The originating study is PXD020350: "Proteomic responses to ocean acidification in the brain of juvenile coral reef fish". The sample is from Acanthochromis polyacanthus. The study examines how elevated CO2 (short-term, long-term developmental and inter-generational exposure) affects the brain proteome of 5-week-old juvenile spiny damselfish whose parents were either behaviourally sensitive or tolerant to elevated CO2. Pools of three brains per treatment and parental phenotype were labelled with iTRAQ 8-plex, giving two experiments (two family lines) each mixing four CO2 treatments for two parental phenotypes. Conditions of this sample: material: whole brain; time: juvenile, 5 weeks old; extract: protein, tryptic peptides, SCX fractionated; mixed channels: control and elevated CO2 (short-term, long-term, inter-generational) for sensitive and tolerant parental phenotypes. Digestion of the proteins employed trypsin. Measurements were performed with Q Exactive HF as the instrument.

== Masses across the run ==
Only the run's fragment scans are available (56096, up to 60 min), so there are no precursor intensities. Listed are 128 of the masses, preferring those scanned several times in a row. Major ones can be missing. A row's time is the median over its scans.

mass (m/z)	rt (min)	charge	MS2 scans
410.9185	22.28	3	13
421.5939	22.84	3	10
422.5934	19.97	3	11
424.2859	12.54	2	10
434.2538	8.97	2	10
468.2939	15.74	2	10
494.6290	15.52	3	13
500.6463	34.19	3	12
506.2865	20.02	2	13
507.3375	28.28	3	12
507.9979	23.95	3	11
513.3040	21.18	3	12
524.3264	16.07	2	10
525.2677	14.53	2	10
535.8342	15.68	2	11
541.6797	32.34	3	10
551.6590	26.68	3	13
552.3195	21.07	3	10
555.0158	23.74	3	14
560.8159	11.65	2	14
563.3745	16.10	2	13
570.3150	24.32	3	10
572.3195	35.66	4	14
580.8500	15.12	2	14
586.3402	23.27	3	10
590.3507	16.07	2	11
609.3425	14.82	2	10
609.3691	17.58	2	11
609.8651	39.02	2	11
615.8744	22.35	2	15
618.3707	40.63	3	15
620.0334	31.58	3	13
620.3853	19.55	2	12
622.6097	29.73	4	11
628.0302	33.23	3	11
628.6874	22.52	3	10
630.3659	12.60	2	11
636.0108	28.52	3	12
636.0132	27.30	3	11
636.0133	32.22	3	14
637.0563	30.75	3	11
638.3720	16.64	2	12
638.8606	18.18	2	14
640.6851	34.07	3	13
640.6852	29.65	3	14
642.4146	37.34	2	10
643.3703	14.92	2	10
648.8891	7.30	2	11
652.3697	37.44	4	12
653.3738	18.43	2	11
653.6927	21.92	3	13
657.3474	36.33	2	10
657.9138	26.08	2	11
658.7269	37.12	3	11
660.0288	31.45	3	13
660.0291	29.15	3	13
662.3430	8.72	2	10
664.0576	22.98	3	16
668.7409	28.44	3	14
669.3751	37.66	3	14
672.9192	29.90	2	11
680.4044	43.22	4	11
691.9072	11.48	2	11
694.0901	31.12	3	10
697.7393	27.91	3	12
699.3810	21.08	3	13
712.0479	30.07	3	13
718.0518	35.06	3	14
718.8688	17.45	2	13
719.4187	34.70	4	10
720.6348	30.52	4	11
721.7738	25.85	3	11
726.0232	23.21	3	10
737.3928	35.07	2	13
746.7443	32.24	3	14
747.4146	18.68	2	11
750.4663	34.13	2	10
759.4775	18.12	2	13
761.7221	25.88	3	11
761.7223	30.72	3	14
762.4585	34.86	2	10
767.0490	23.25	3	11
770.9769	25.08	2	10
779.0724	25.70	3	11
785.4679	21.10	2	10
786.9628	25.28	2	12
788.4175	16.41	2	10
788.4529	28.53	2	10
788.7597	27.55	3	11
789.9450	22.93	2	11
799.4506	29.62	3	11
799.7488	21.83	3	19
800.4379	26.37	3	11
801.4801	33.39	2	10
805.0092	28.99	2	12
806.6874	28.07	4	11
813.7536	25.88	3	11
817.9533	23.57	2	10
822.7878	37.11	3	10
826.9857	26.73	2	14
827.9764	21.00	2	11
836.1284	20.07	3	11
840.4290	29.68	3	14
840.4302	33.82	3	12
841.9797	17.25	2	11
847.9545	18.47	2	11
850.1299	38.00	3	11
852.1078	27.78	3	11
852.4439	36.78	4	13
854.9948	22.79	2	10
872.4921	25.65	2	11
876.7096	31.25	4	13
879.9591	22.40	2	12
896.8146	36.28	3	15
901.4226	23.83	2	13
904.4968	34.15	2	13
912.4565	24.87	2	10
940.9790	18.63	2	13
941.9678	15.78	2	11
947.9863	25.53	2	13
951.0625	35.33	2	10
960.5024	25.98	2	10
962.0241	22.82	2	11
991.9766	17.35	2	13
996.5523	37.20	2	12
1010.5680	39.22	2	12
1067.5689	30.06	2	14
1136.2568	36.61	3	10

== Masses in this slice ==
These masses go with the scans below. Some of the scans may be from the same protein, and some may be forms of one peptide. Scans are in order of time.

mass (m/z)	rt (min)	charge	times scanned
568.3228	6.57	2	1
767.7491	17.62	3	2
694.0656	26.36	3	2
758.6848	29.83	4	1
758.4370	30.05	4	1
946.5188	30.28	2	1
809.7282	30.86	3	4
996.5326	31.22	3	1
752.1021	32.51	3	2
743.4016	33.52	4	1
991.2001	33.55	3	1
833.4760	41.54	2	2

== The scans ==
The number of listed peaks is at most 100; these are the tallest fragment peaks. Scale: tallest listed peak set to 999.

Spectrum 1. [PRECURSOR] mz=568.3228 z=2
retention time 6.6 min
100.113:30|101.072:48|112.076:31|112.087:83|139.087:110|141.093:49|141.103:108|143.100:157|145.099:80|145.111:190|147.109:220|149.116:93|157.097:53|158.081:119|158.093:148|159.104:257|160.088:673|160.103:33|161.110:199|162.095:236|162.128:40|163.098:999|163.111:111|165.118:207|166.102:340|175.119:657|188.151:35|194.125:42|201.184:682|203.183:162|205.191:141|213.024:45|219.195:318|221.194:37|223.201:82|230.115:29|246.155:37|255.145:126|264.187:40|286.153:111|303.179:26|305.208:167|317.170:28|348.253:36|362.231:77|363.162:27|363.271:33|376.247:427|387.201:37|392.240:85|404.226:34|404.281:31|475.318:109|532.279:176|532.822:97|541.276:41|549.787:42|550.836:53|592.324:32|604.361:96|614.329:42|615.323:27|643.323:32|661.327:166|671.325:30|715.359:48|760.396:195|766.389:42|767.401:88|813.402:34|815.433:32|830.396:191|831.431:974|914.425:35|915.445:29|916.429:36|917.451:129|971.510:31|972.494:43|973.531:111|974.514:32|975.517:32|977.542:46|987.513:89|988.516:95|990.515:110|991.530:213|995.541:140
Best hit: [iTRAQ8plex]-AVEQTQR
Estimated confidence: confident
Competing matches: nothing close
From: Protein transport protein Sec31A (A0A3Q1EM22)
Annotated peaks:
imm(Q)	101.072
imm(R-NH3)	112.087
y1-NH3	158.093
y1	175.119
y2-NH3	286.153
y2	303.179
a1	348.253
b1	376.247
y3-NH3	387.201
y3	404.226
b2	475.318
y4	532.279
b3	604.361
y5-H2O	643.323
y5	661.327
y6	760.396

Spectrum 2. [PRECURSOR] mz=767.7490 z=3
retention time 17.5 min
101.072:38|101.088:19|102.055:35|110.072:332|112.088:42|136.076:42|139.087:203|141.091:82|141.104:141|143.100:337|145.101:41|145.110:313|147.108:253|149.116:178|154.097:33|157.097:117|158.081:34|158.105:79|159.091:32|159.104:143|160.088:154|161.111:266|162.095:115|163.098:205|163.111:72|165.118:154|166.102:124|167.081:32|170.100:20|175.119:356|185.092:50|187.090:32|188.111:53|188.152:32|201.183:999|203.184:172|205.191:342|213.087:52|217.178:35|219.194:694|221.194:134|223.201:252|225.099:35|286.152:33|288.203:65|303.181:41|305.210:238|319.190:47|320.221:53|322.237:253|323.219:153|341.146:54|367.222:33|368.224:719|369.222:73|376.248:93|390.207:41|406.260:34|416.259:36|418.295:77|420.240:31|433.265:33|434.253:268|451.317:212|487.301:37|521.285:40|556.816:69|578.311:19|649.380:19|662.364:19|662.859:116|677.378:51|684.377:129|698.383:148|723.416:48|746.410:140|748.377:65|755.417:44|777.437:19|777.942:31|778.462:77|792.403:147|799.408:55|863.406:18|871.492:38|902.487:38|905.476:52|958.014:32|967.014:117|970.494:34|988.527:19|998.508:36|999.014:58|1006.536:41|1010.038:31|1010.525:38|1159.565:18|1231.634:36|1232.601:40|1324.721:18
Best hit: [iTRAQ8plex]-ESGVDLTK[iTRAQ8plex]DNM[Oxidation]ALQR
Estimated confidence: fairly confident
Competing matches: nothing close
From: Heat shock protein 9 (A0A3Q1F587)
Annotated peaks:
imm(Q)	101.072
imm(E)	102.055
imm(R-NH3)	112.088
y1	175.119
y2-NH3	286.152
y2	303.181
a1	406.260
y3	416.259
b1	434.253
y4	487.301
b2	521.285
b3	578.311
a4	649.380
b4	677.378
y6-CH4SO	684.377
y10-H2O++	746.410
y6	748.377
y10++	755.417
b9++	777.437
b9++ 13C	777.942
b5	792.403
y7-CH4SO	799.408
y7	863.406
b6	905.476
b7-H2O	988.527
b7	1006.536

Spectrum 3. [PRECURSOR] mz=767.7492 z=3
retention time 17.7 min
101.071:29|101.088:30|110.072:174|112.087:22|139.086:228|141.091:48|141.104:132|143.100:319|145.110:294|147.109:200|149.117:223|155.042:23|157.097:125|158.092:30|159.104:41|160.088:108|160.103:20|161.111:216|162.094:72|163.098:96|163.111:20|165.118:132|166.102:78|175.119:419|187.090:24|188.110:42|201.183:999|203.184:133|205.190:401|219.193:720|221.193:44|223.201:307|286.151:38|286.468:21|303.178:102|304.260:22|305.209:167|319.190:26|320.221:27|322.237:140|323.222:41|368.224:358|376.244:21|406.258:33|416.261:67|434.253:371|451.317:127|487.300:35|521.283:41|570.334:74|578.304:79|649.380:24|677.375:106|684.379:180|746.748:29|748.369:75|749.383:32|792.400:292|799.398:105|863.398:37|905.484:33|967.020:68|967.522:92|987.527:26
The same precursor as scan 2 and at about the same time. Recurring here: scan 2's b5, b6, y1, y2, y3, y4, y6 and y7.
Best hit: [iTRAQ8plex]-ESGVDLTK[iTRAQ8plex]DNM[Oxidation]ALQR
Estimated confidence: confident
Competing matches: nothing close
From: Heat shock protein 9 (A0A3Q1F587)
Annotated peaks:
imm(Q)	101.071
imm(R-NH3)	112.087
y1-NH3	158.092
y1	175.119
y2-NH3	286.151
y2	303.178
whole tag	305.209
a1	406.258
y3	416.261
b1	434.253
y4	487.300
b2	521.283
y5-CH4SO	570.334
b3	578.304
a4	649.380
b4	677.375
y6-CH4SO	684.379
y6	748.369
b5	792.400
y7-CH4SO	799.398
y7	863.398
b6	905.484

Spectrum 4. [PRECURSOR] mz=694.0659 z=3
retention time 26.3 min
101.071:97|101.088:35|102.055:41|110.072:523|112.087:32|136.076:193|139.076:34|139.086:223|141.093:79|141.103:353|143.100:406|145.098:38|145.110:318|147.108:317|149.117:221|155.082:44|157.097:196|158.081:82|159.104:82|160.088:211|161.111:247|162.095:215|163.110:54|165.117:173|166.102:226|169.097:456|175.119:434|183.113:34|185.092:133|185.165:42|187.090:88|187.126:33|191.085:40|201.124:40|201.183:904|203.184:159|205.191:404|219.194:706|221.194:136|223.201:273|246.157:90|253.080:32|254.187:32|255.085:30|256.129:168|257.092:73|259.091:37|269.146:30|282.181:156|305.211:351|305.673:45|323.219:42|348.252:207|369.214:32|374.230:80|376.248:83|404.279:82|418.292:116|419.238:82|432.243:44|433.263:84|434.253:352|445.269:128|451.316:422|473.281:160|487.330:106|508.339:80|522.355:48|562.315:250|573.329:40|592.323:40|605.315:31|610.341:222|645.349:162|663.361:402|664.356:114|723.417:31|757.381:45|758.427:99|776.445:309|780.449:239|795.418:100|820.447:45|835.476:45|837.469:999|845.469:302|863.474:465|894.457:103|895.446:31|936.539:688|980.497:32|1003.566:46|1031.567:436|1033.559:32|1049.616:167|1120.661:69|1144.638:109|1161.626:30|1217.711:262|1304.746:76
Best hit: [iTRAQ8plex]-EQTLSPAIVGGLHNIAR
Estimated confidence: confident
Competing matches: nothing close
From: Protein transport protein Sec31A (A0A3Q1EM22)
Annotated peaks:
imm(Q)	101.071
imm(E)	102.055
imm(H)	110.072
imm(R-NH3)	112.087
int. PA-CO	141.103
int. VG	157.097
int. PA	169.097
y1	175.119
int. LS-H2O	183.113
int. SP	185.092
int. LS	201.124
y2	246.157
int. SPA	256.129
int. PAI	282.181
whole tag	305.211
y5++	305.673
int. LSPA	369.214
y8++	419.238
b1	434.253
y4	473.281
b2	562.315
y5	610.341
b3-H2O	645.349
b3	663.361
y6	723.417
b4-H2O	758.427
b4	776.445
y7	780.449
y8-NH3	820.447
y8	837.469
b5-H2O	845.469
b5	863.474
y9	936.539
a7	1003.566
b7	1031.567
y10	1049.616
y11	1120.661
b8	1144.638
y12	1217.711
y13	1304.746

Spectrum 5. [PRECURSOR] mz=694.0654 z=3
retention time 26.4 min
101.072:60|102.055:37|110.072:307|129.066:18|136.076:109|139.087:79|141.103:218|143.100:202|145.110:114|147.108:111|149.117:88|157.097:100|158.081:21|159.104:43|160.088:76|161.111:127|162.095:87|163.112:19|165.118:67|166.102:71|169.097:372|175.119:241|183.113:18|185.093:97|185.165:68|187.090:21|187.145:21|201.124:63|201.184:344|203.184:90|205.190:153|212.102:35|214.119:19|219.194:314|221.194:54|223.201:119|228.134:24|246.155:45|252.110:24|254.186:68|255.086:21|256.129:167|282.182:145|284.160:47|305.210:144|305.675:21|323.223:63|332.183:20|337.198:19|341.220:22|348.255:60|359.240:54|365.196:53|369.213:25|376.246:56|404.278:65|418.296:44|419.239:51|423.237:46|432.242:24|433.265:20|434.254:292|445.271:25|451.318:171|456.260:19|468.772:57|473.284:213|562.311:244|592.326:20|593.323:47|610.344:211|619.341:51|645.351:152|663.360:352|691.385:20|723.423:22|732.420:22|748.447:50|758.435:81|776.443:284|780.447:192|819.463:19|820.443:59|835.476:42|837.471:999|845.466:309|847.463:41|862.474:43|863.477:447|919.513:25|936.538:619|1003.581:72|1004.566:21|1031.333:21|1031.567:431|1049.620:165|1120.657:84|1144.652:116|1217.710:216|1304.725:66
Same precursor as scan 4 and at about the same time. The peaks in common include that scan's y6, y7, y8, y8++, y9, y10, y11 and y12.
Best hit: [iTRAQ8plex]-EQTLSPAIVGGLHNIAR
Estimated confidence: confident
Competing matches: nothing close
From: Protein transport protein Sec31A (A0A3Q1EM22)
Annotated peaks:
imm(Q)	101.072
imm(E)	102.055
imm(H)	110.072
int. PA-CO	141.103
int. VG	157.097
int. PA	169.097
y1	175.119
int. LS-H2O	183.113
int. SP	185.093
int. LS	201.124
int. VGG	214.119
int. NI	228.134
y2	246.155
int. HN	252.110
int. SPA	256.129
int. PAI	282.182
whole tag	305.210
y5++	305.675
int. AIVG	341.220
y3	359.240
int. LHN	365.196
int. LSPA	369.213
y8++	419.239
b1	434.254
y4-NH3	456.260
y9++	468.772
y4	473.284
b2	562.311
y5-NH3	593.323
y5	610.344
b3-H2O	645.351
b3	663.360
y6	723.423
a4	748.447
b4-H2O	758.435
b4	776.443
y7	780.447
y8-NH3	820.443
y8	837.471
b5-H2O	845.466
b5	863.477
y9-NH3	919.513
y9	936.538
b7	1031.567
y10	1049.620
y11	1120.657
b8	1144.652
y12	1217.710

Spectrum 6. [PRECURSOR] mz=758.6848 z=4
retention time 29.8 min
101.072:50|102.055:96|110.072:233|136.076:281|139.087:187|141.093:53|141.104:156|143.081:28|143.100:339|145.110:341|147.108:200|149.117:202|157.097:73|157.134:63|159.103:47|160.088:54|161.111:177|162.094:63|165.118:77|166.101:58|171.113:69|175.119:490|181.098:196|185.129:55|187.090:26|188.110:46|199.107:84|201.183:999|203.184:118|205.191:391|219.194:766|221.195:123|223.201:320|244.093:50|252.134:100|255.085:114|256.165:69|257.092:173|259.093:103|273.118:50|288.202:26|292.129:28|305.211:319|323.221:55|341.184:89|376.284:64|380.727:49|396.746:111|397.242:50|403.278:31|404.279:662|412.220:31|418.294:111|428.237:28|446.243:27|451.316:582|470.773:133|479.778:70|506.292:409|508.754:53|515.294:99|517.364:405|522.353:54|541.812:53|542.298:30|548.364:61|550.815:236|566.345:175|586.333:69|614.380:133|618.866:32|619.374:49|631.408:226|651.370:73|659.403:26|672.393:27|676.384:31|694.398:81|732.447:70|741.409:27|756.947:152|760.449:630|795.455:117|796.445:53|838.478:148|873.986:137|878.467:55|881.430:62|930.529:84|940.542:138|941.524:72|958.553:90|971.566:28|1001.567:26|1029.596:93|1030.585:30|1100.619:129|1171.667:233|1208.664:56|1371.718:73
Best hit: [iTRAQ8plex]-VINEPTAAALAYGLDK[iTRAQ8plex]TQDK[iTRAQ8plex] isolated at M+1
Estimated confidence: confident
Competing matches: nothing close
From: Heat shock protein 9 (A0A3Q1F587)
Annotated peaks:
imm(Q)	101.072
imm(E)	102.055
imm(Y)	136.076
int. AAL	256.165
int. AYG	292.129
whole tag	305.211
int. PTAA	341.184
a1	376.284
b1	404.279
int. PTAAA	412.220
y1	451.316
b2	517.364
y2	566.345
y5++	614.380
b3	631.408
y3-H2O	676.384
y3	694.398
y8++	756.947
b4	760.449
y4	795.455
y9++	838.478
y10++	873.986
y11++	930.529
b6-H2O	940.542
b6-NH3	941.524
b6	958.553
y13++	1001.567
b7	1029.596
b8	1100.619
b9	1171.667

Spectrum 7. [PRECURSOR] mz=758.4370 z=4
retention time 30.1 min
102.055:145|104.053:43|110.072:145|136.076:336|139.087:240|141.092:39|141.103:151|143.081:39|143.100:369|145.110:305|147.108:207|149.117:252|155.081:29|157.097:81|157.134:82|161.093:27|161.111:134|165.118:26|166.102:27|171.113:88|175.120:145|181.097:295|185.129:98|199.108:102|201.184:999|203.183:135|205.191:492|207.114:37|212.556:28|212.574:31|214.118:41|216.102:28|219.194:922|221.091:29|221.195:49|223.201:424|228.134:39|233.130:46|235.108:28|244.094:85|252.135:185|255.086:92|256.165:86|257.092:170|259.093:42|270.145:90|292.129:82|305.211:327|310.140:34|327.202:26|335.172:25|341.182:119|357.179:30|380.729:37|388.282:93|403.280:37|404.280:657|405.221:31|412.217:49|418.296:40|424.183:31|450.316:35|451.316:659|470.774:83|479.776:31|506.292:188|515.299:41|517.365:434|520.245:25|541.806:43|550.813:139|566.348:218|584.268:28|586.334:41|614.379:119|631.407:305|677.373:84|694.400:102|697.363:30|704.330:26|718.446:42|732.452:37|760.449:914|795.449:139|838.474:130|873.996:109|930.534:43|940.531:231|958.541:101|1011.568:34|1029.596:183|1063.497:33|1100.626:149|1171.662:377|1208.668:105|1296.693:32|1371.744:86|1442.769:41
Best hit: [iTRAQ8plex]-VINEPTAAALAYGLDK[iTRAQ8plex]TQDK[iTRAQ8plex]
Estimated confidence: confident
Competing matches: nothing close
From: Heat shock protein 9 (A0A3Q1F587)
Annotated peaks:
imm(E)	102.055
imm(Y)	136.076
int. AAA	214.118
int. PTA-H2O	252.135
int. AAL	256.165
int. PTA	270.145
int. AYG	292.129
whole tag	305.211
int. AAAL	327.202
int. PTAA	341.182
int. INE	357.179
b1	404.280
int. PTAAA	412.217
y1	451.316
b2	517.365
y2	566.348
y5++	614.379
b3	631.407
y3-NH3	677.373
y3	694.400
a4	732.452
b4	760.449
y4	795.449
y9++	838.474
y10++	873.996
y11++	930.534
b6-H2O	940.531
b6	958.541
b7-H2O	1011.568
b7	1029.596
b8	1100.626
b9	1171.662

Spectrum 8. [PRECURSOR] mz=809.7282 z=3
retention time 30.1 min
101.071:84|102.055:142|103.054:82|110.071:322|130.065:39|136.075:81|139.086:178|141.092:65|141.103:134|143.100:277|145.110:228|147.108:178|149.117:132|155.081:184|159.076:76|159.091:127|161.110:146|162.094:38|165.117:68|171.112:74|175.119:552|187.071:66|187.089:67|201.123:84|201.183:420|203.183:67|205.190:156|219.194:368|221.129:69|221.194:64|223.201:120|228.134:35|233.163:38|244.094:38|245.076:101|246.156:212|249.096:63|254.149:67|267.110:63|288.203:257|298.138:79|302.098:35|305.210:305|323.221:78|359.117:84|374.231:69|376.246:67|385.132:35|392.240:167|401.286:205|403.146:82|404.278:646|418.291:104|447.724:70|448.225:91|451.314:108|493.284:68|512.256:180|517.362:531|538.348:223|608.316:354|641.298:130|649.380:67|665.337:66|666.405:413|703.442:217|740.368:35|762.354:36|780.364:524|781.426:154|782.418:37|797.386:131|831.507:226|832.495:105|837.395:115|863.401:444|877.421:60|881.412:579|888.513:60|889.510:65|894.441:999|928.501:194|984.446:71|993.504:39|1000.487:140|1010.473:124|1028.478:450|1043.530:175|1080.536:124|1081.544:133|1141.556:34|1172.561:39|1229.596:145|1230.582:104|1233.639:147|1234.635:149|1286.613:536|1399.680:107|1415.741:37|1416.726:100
Best hit: [iTRAQ8plex]-STN[Deamidated]GDTFLGGEDFDQHLLR
Estimated confidence: confident
Competing matches: nothing close
From: Heat shock protein 9 (A0A3Q1F587)
Annotated peaks:
imm(Q)	101.071
imm(E)	102.055
imm(H)	110.071
y1	175.119
int. LGG	228.134
int. GGE	244.094
y2	288.203
int. GED	302.098
whole tag	305.210
int. GGED	359.117
b1	392.240
y3	401.286
b2	493.284
y4	538.348
b3	608.316
y5-NH3	649.380
b4	665.337
y5	666.405
b5-H2O	762.354
b5	780.364
y6	781.426
b6-H2O	863.401
b6	881.412
y7	928.501
a7	1000.487
b7-H2O	1010.473
b7	1028.478
y8	1043.530
b8	1141.556
y9	1172.561
y10	1229.596
y11	1286.613
y12	1399.680

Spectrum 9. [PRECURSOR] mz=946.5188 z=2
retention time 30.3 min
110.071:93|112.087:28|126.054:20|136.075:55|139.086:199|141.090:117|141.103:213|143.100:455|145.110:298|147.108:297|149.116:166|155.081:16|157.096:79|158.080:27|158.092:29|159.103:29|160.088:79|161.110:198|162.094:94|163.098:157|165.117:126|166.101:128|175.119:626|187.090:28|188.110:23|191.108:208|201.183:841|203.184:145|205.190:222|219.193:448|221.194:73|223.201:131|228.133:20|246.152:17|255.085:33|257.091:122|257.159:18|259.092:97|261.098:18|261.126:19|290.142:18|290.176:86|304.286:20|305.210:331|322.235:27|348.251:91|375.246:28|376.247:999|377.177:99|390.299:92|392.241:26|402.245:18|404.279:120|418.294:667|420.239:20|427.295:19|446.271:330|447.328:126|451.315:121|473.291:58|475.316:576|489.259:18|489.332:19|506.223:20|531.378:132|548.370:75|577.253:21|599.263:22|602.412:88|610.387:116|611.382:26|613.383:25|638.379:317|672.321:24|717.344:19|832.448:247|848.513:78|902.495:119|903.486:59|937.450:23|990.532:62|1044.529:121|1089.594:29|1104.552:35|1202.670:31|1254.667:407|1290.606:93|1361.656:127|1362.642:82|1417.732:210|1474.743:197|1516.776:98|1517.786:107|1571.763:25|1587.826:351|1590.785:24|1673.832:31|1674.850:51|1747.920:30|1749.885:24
Best hit: [iTRAQ8plex]-IIAGESDVIIAESDR
Estimated confidence: confident
Competing matches: nothing close
From: Protein transport protein Sec31A (A0A3Q1EM22)
Annotated peaks:
imm(R-NH3)	112.087
y1-NH3	158.092
y1	175.119
y2	290.142
whole tag	305.210
y3	377.177
a1	390.299
b1	418.294
y4	506.223
b2	531.378
y5	577.253
b3	602.412
y6-H2O	672.321
y8	902.495
b7	990.532
b8	1089.594
y10	1104.552
b9	1202.670
y12	1290.606
y13	1361.656
y14	1474.743

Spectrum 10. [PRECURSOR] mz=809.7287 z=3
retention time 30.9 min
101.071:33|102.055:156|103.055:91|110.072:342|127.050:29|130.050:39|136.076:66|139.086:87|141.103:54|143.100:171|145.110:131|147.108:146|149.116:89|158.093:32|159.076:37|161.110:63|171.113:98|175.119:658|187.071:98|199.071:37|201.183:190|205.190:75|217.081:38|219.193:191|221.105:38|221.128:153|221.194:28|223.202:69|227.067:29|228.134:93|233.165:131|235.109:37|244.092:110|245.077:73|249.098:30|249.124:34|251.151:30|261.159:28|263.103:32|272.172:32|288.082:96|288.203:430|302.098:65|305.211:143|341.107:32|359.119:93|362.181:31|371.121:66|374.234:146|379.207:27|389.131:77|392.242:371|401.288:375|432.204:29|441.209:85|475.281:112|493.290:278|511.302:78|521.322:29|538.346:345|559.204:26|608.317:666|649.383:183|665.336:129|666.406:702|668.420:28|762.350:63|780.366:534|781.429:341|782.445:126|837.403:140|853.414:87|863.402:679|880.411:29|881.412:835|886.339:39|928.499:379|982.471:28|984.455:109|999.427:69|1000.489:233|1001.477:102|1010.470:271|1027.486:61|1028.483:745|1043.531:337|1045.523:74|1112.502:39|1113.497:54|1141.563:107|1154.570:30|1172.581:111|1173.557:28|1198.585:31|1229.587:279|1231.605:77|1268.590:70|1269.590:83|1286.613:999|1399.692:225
Same precursor as scan 8. The peaks in common include scan 8's y5, y6, y7, y8, y9, y10, y11 and y12.
Best hit: [iTRAQ8plex]-STN[Deamidated]GDTFLGGEDFDQHLLR
Estimated confidence: confident
Competing matches: nothing close
From: Heat shock protein 9 (A0A3Q1F587)
Annotated peaks:
imm(Q)	101.071
imm(E)	102.055
imm(H)	110.072
y1-NH3	158.093
int. GE-CO	159.076
int. LG	171.113
y1	175.119
int. GE	187.071
int. TN[Deamidated]-H2O	199.071
int. TN[Deamidated]	217.081
int. TF-CO	221.128
int. ED-H2O	227.067
int. LGG	228.134
int. DF-CO	235.109
int. DQ	244.092
int. ED	245.077
int. TF	249.124
int. HL	251.151
y4-NH3++	261.159
int. DF	263.103
int. N[Deamidated]GD	288.082
y2	288.203
int. GED	302.098
whole tag	305.211
int. GGED	359.119
int. QHL	379.207
int. TN[Deamidated]GD	389.131
b1	392.242
y3	401.288
b2-H2O	475.281
b2	493.290
y4-NH3	521.322
y4	538.346
b3	608.317
y5-NH3	649.383
b4	665.336
y5	666.406
b5-H2O	762.350
b5	780.366
y6	781.429
a6	853.414
b6-H2O	863.402
b6	881.412
y7	928.499
a7	1000.489
b7-H2O	1010.470
b7	1028.483
y8	1043.531
b8	1141.563
y9-H2O	1154.570
y9	1172.581
b9	1198.585
y10	1229.587
y11-H2O	1268.590
y11-NH3	1269.590
y11	1286.613
y12	1399.692

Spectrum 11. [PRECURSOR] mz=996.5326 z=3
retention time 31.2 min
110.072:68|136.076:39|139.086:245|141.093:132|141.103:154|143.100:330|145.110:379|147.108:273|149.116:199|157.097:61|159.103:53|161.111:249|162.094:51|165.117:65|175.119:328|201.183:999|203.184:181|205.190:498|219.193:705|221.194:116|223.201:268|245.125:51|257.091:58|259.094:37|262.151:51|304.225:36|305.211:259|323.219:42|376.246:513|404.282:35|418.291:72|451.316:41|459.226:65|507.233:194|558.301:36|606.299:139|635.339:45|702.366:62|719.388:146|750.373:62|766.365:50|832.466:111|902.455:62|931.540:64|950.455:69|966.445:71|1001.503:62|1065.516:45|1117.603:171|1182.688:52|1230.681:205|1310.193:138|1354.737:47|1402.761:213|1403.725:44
Best hit: [iTRAQ8plex]-AM[Oxidation]QDAEVSK[iTRAQ8plex]GDIGEVLLVGGMSR isolated at M+1
Estimated confidence: confident
Competing matches: nothing close
From: Heat shock protein 9 (A0A3Q1F587)
Annotated peaks:
y1	175.119
y2-NH3	245.125
y2	262.151
whole tag	305.211
b1	376.246
y5	507.233
y6	606.299
y7-NH3	702.366
y7	719.388
b4	766.365
y8	832.466
b6-CH4SO	902.455
y9	931.540
b6	966.445
b7	1065.516
y11	1117.603
y12	1230.681

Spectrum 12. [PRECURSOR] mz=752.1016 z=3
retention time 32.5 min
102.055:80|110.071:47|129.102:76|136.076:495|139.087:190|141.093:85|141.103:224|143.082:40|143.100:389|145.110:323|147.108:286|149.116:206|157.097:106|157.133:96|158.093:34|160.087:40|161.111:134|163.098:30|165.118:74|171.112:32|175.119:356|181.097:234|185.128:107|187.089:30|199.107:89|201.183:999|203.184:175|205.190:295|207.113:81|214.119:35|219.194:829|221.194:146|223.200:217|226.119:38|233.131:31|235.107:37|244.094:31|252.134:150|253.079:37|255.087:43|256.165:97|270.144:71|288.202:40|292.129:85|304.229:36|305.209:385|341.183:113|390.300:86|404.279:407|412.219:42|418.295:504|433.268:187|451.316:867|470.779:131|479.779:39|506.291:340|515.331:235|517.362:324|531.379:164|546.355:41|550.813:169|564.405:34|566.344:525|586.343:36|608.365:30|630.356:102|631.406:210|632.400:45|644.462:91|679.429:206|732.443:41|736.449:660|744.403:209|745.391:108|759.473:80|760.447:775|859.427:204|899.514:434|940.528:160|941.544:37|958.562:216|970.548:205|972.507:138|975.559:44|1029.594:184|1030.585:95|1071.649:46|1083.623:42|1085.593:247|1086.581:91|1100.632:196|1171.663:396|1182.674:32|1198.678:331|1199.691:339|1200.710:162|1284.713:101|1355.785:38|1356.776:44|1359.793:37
Relative to scan 7, this peptide measures about 776.44 Da lighter. Shared peaks include scan 7's b3, b4, b6, b7, b8, b9, y1 and y2.
Best hit: [iTRAQ8plex]-VINEPTAAALAYGLDK[iTRAQ8plex]
Estimated confidence: confident
Competing matches: nothing close
From: Heat shock protein 9 (A0A3Q1F587)
Annotated peaks:
imm(E)	102.055
imm(Y)	136.076
int. AAA	214.119
int. PTA-H2O	252.134
int. AAL	256.165
int. PTA	270.144
int. AYG	292.129
whole tag	305.209
int. PTAA	341.183
b1	404.279
int. PTAAA	412.219
y1	451.316
b2	517.362
y2	566.344
b3	631.406
y3	679.429
y4	736.449
b4	760.447
y5	899.514
b6-H2O	940.528
b6	958.562
y6	970.548
b7	1029.594
y7	1083.623
b8	1100.632
b9	1171.663
b11	1355.785

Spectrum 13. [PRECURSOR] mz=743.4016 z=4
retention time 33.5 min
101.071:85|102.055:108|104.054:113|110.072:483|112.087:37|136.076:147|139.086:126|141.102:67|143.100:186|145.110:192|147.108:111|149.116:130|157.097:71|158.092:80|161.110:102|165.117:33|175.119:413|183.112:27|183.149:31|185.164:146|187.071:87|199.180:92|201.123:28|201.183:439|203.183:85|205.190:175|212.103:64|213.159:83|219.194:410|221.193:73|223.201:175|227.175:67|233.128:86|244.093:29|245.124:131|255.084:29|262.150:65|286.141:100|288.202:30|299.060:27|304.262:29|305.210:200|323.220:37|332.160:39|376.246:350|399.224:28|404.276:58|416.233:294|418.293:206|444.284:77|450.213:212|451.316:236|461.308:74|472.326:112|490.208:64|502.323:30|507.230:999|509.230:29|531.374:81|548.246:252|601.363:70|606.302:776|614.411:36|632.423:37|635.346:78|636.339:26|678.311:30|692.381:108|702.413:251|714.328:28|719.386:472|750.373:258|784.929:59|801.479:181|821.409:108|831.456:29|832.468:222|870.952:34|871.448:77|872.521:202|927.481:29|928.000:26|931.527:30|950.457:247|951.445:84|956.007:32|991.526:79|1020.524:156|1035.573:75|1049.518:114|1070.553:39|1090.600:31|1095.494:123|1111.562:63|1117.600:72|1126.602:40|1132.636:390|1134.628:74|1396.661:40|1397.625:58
Best hit: [iTRAQ8plex]-AMQDAEVSK[iTRAQ8plex]GDIGEVLLVGGMSR
Estimated confidence: confident
Competing matches: nothing close
From: Heat shock protein 9 (A0A3Q1F587)
Annotated peaks:
imm(Q)	101.071
imm(E)	102.055
imm(M)	104.054
imm(R-NH3)	112.087
y1-NH3	158.092
y1	175.119
y2-NH3	245.124
y2	262.150
int. GDI	286.141
whole tag	305.210
b1	376.246
int. IGEV	399.224
y4	450.213
y5-NH3	490.208
y5	507.230
y6	606.302
b3	635.346
int. SK[iTRAQ8plex]GD	692.381
y7	719.386
b4	750.373
b9++	784.929
b5	821.409
y8	832.468
b11++	870.952
y9	931.527
b6	950.457
b13++	956.007
b14++	1020.524
b7	1049.518
y11	1117.600
b16++	1126.602

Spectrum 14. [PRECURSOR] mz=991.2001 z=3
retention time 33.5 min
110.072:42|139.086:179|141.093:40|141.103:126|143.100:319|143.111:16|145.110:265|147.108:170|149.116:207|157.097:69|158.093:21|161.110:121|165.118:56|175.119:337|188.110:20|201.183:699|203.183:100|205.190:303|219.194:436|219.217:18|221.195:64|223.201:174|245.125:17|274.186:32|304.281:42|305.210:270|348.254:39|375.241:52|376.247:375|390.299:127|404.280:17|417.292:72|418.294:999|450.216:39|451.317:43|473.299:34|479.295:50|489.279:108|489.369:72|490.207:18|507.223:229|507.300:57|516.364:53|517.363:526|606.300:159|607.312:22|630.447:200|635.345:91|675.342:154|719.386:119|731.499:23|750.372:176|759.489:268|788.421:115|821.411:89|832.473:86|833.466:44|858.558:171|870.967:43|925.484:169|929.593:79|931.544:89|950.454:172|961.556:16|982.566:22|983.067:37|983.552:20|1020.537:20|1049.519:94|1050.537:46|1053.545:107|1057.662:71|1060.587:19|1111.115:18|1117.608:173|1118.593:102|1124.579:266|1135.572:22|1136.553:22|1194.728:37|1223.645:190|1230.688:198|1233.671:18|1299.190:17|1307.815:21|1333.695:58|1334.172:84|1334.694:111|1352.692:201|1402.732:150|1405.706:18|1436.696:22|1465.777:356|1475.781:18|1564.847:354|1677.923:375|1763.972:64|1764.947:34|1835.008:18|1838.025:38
Best hit: [iTRAQ8plex]-AMQDAEVSK[iTRAQ8plex]GDIGEVLLVGGMSR isolated at M+1
Estimated confidence: confident
Competing matches: nothing close
From: Heat shock protein 9 (A0A3Q1F587)
Annotated peaks:
y1-NH3	158.093
y1	175.119
y2-NH3	245.125
whole tag	305.210
a1	348.254
b1	376.247
y4	450.216
a2	479.295
b2-H2O	489.279
y5-NH3	490.207
b2	507.300
y6	606.300
b3	635.345
y7	719.386
b4	750.372
b5	821.411
y8	832.473
b11++	870.967
y9	931.544
b6	950.454
y16++	961.556
b14++	1020.537
b7	1049.519
y10	1060.587
y19++	1111.115
y11	1117.608
b8	1136.553
y21-H2O++	1223.645
y12	1230.688
y14	1402.732
y15	1835.008

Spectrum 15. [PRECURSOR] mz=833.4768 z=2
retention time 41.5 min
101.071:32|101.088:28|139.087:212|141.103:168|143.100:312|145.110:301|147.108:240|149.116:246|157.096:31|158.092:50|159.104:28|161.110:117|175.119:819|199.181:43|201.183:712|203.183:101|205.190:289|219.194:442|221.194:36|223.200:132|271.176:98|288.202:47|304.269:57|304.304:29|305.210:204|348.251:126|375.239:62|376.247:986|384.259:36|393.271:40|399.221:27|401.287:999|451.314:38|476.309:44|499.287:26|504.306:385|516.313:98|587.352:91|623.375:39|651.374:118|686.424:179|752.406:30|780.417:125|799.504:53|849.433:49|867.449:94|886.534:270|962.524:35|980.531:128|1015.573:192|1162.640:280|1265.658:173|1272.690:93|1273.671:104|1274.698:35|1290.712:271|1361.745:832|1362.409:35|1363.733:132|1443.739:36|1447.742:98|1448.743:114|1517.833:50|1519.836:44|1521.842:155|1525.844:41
Best hit: [iTRAQ8plex]-AQFESIVADLIR
Estimated confidence: confident
Competing matches: nothing close
From: Heat shock protein 9 (A0A3Q1F587)
Annotated peaks:
imm(Q)	101.071
y1-NH3	158.092
y1	175.119
y2-NH3	271.176
y2	288.202
whole tag	305.210
a1	348.251
b1	376.247
y3-NH3	384.259
int. IVAD	399.221
y3	401.287
a2	476.309
y4-NH3	499.287
b2	504.306
y4	516.313
y5	587.352
a3	623.375
b3	651.374
y6	686.424
b4	780.417
y7	799.504
b5-H2O	849.433
b5	867.449
y8	886.534
b6-H2O	962.524
b6	980.531
y9	1015.573
y10	1162.640
b9	1265.658
y11-H2O	1272.690
y11-NH3	1273.671
y11	1290.712

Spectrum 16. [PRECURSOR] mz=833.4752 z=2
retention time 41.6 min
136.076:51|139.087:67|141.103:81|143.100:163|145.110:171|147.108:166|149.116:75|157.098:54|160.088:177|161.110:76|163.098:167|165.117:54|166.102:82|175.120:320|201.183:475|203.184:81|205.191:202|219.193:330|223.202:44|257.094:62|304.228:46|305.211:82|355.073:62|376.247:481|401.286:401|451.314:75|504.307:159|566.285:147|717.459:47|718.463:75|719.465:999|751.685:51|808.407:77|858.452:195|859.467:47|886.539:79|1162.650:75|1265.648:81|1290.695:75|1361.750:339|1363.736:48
The same precursor as scan 15 and at about the same time. The peaks in common include scan 15's b1, b2, b9, y1, y3, y8, y10 and y11.
Best hit: [iTRAQ8plex]-AQFESIVADLIR
Estimated confidence: fairly confident
Competing matches: nothing close
From: Heat shock protein 9 (A0A3Q1F587)
Annotated peaks:
y1	175.120
whole tag	305.211
b1	376.247
y3	401.286
b2	504.307
y8	886.539
y10	1162.650
b9	1265.648
y11	1290.695
b10-NH3	1361.750

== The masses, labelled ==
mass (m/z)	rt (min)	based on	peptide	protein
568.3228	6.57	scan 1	[iTRAQ8plex]-AVEQTQR	Protein transport protein Sec31A (A0A3Q1EM22)
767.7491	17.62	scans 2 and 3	[iTRAQ8plex]-ESGVDLTK[iTRAQ8plex]DNM[Oxidation]ALQR	Heat shock protein 9 (A0A3Q1F587)
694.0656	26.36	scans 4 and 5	[iTRAQ8plex]-EQTLSPAIVGGLHNIAR	Protein transport protein Sec31A (A0A3Q1EM22)
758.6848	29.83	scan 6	[iTRAQ8plex]-VINEPTAAALAYGLDK[iTRAQ8plex]TQDK[iTRAQ8plex] isolated at M+1	Heat shock protein 9 (A0A3Q1F587)
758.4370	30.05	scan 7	[iTRAQ8plex]-VINEPTAAALAYGLDK[iTRAQ8plex]TQDK[iTRAQ8plex]	Heat shock protein 9 (A0A3Q1F587)
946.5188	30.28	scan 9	[iTRAQ8plex]-IIAGESDVIIAESDR	Protein transport protein Sec31A (A0A3Q1EM22)
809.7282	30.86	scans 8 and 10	[iTRAQ8plex]-STN[Deamidated]GDTFLGGEDFDQHLLR	Heat shock protein 9 (A0A3Q1F587)
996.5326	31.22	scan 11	[iTRAQ8plex]-AM[Oxidation]QDAEVSK[iTRAQ8plex]GDIGEVLLVGGMSR isolated at M+1	Heat shock protein 9 (A0A3Q1F587)
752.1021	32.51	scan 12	[iTRAQ8plex]-VINEPTAAALAYGLDK[iTRAQ8plex]	Heat shock protein 9 (A0A3Q1F587)
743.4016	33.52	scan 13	[iTRAQ8plex]-AMQDAEVSK[iTRAQ8plex]GDIGEVLLVGGMSR	Heat shock protein 9 (A0A3Q1F587)
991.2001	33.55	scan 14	[iTRAQ8plex]-AMQDAEVSK[iTRAQ8plex]GDIGEVLLVGGMSR isolated at M+1	Heat shock protein 9 (A0A3Q1F587)
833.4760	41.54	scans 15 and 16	[iTRAQ8plex]-AQFESIVADLIR	Heat shock protein 9 (A0A3Q1F587)

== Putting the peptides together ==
- Scans 1, 4, 5 and 9: 3 peptides of Protein transport protein Sec31A (A0A3Q1EM22). These scans cover residues 106-120, 815-821 and 1290-1306 of its 1351 residues.
- Scans 2, 3, 6, 7, 8, 10, 11, 12, 13, 14, 15 and 16: 6 peptides of Heat shock protein 9 (A0A3Q1F587). These scans cover residues 162-181, 209-227, 236-250, 292-303 and 312-334 of its 622 residues.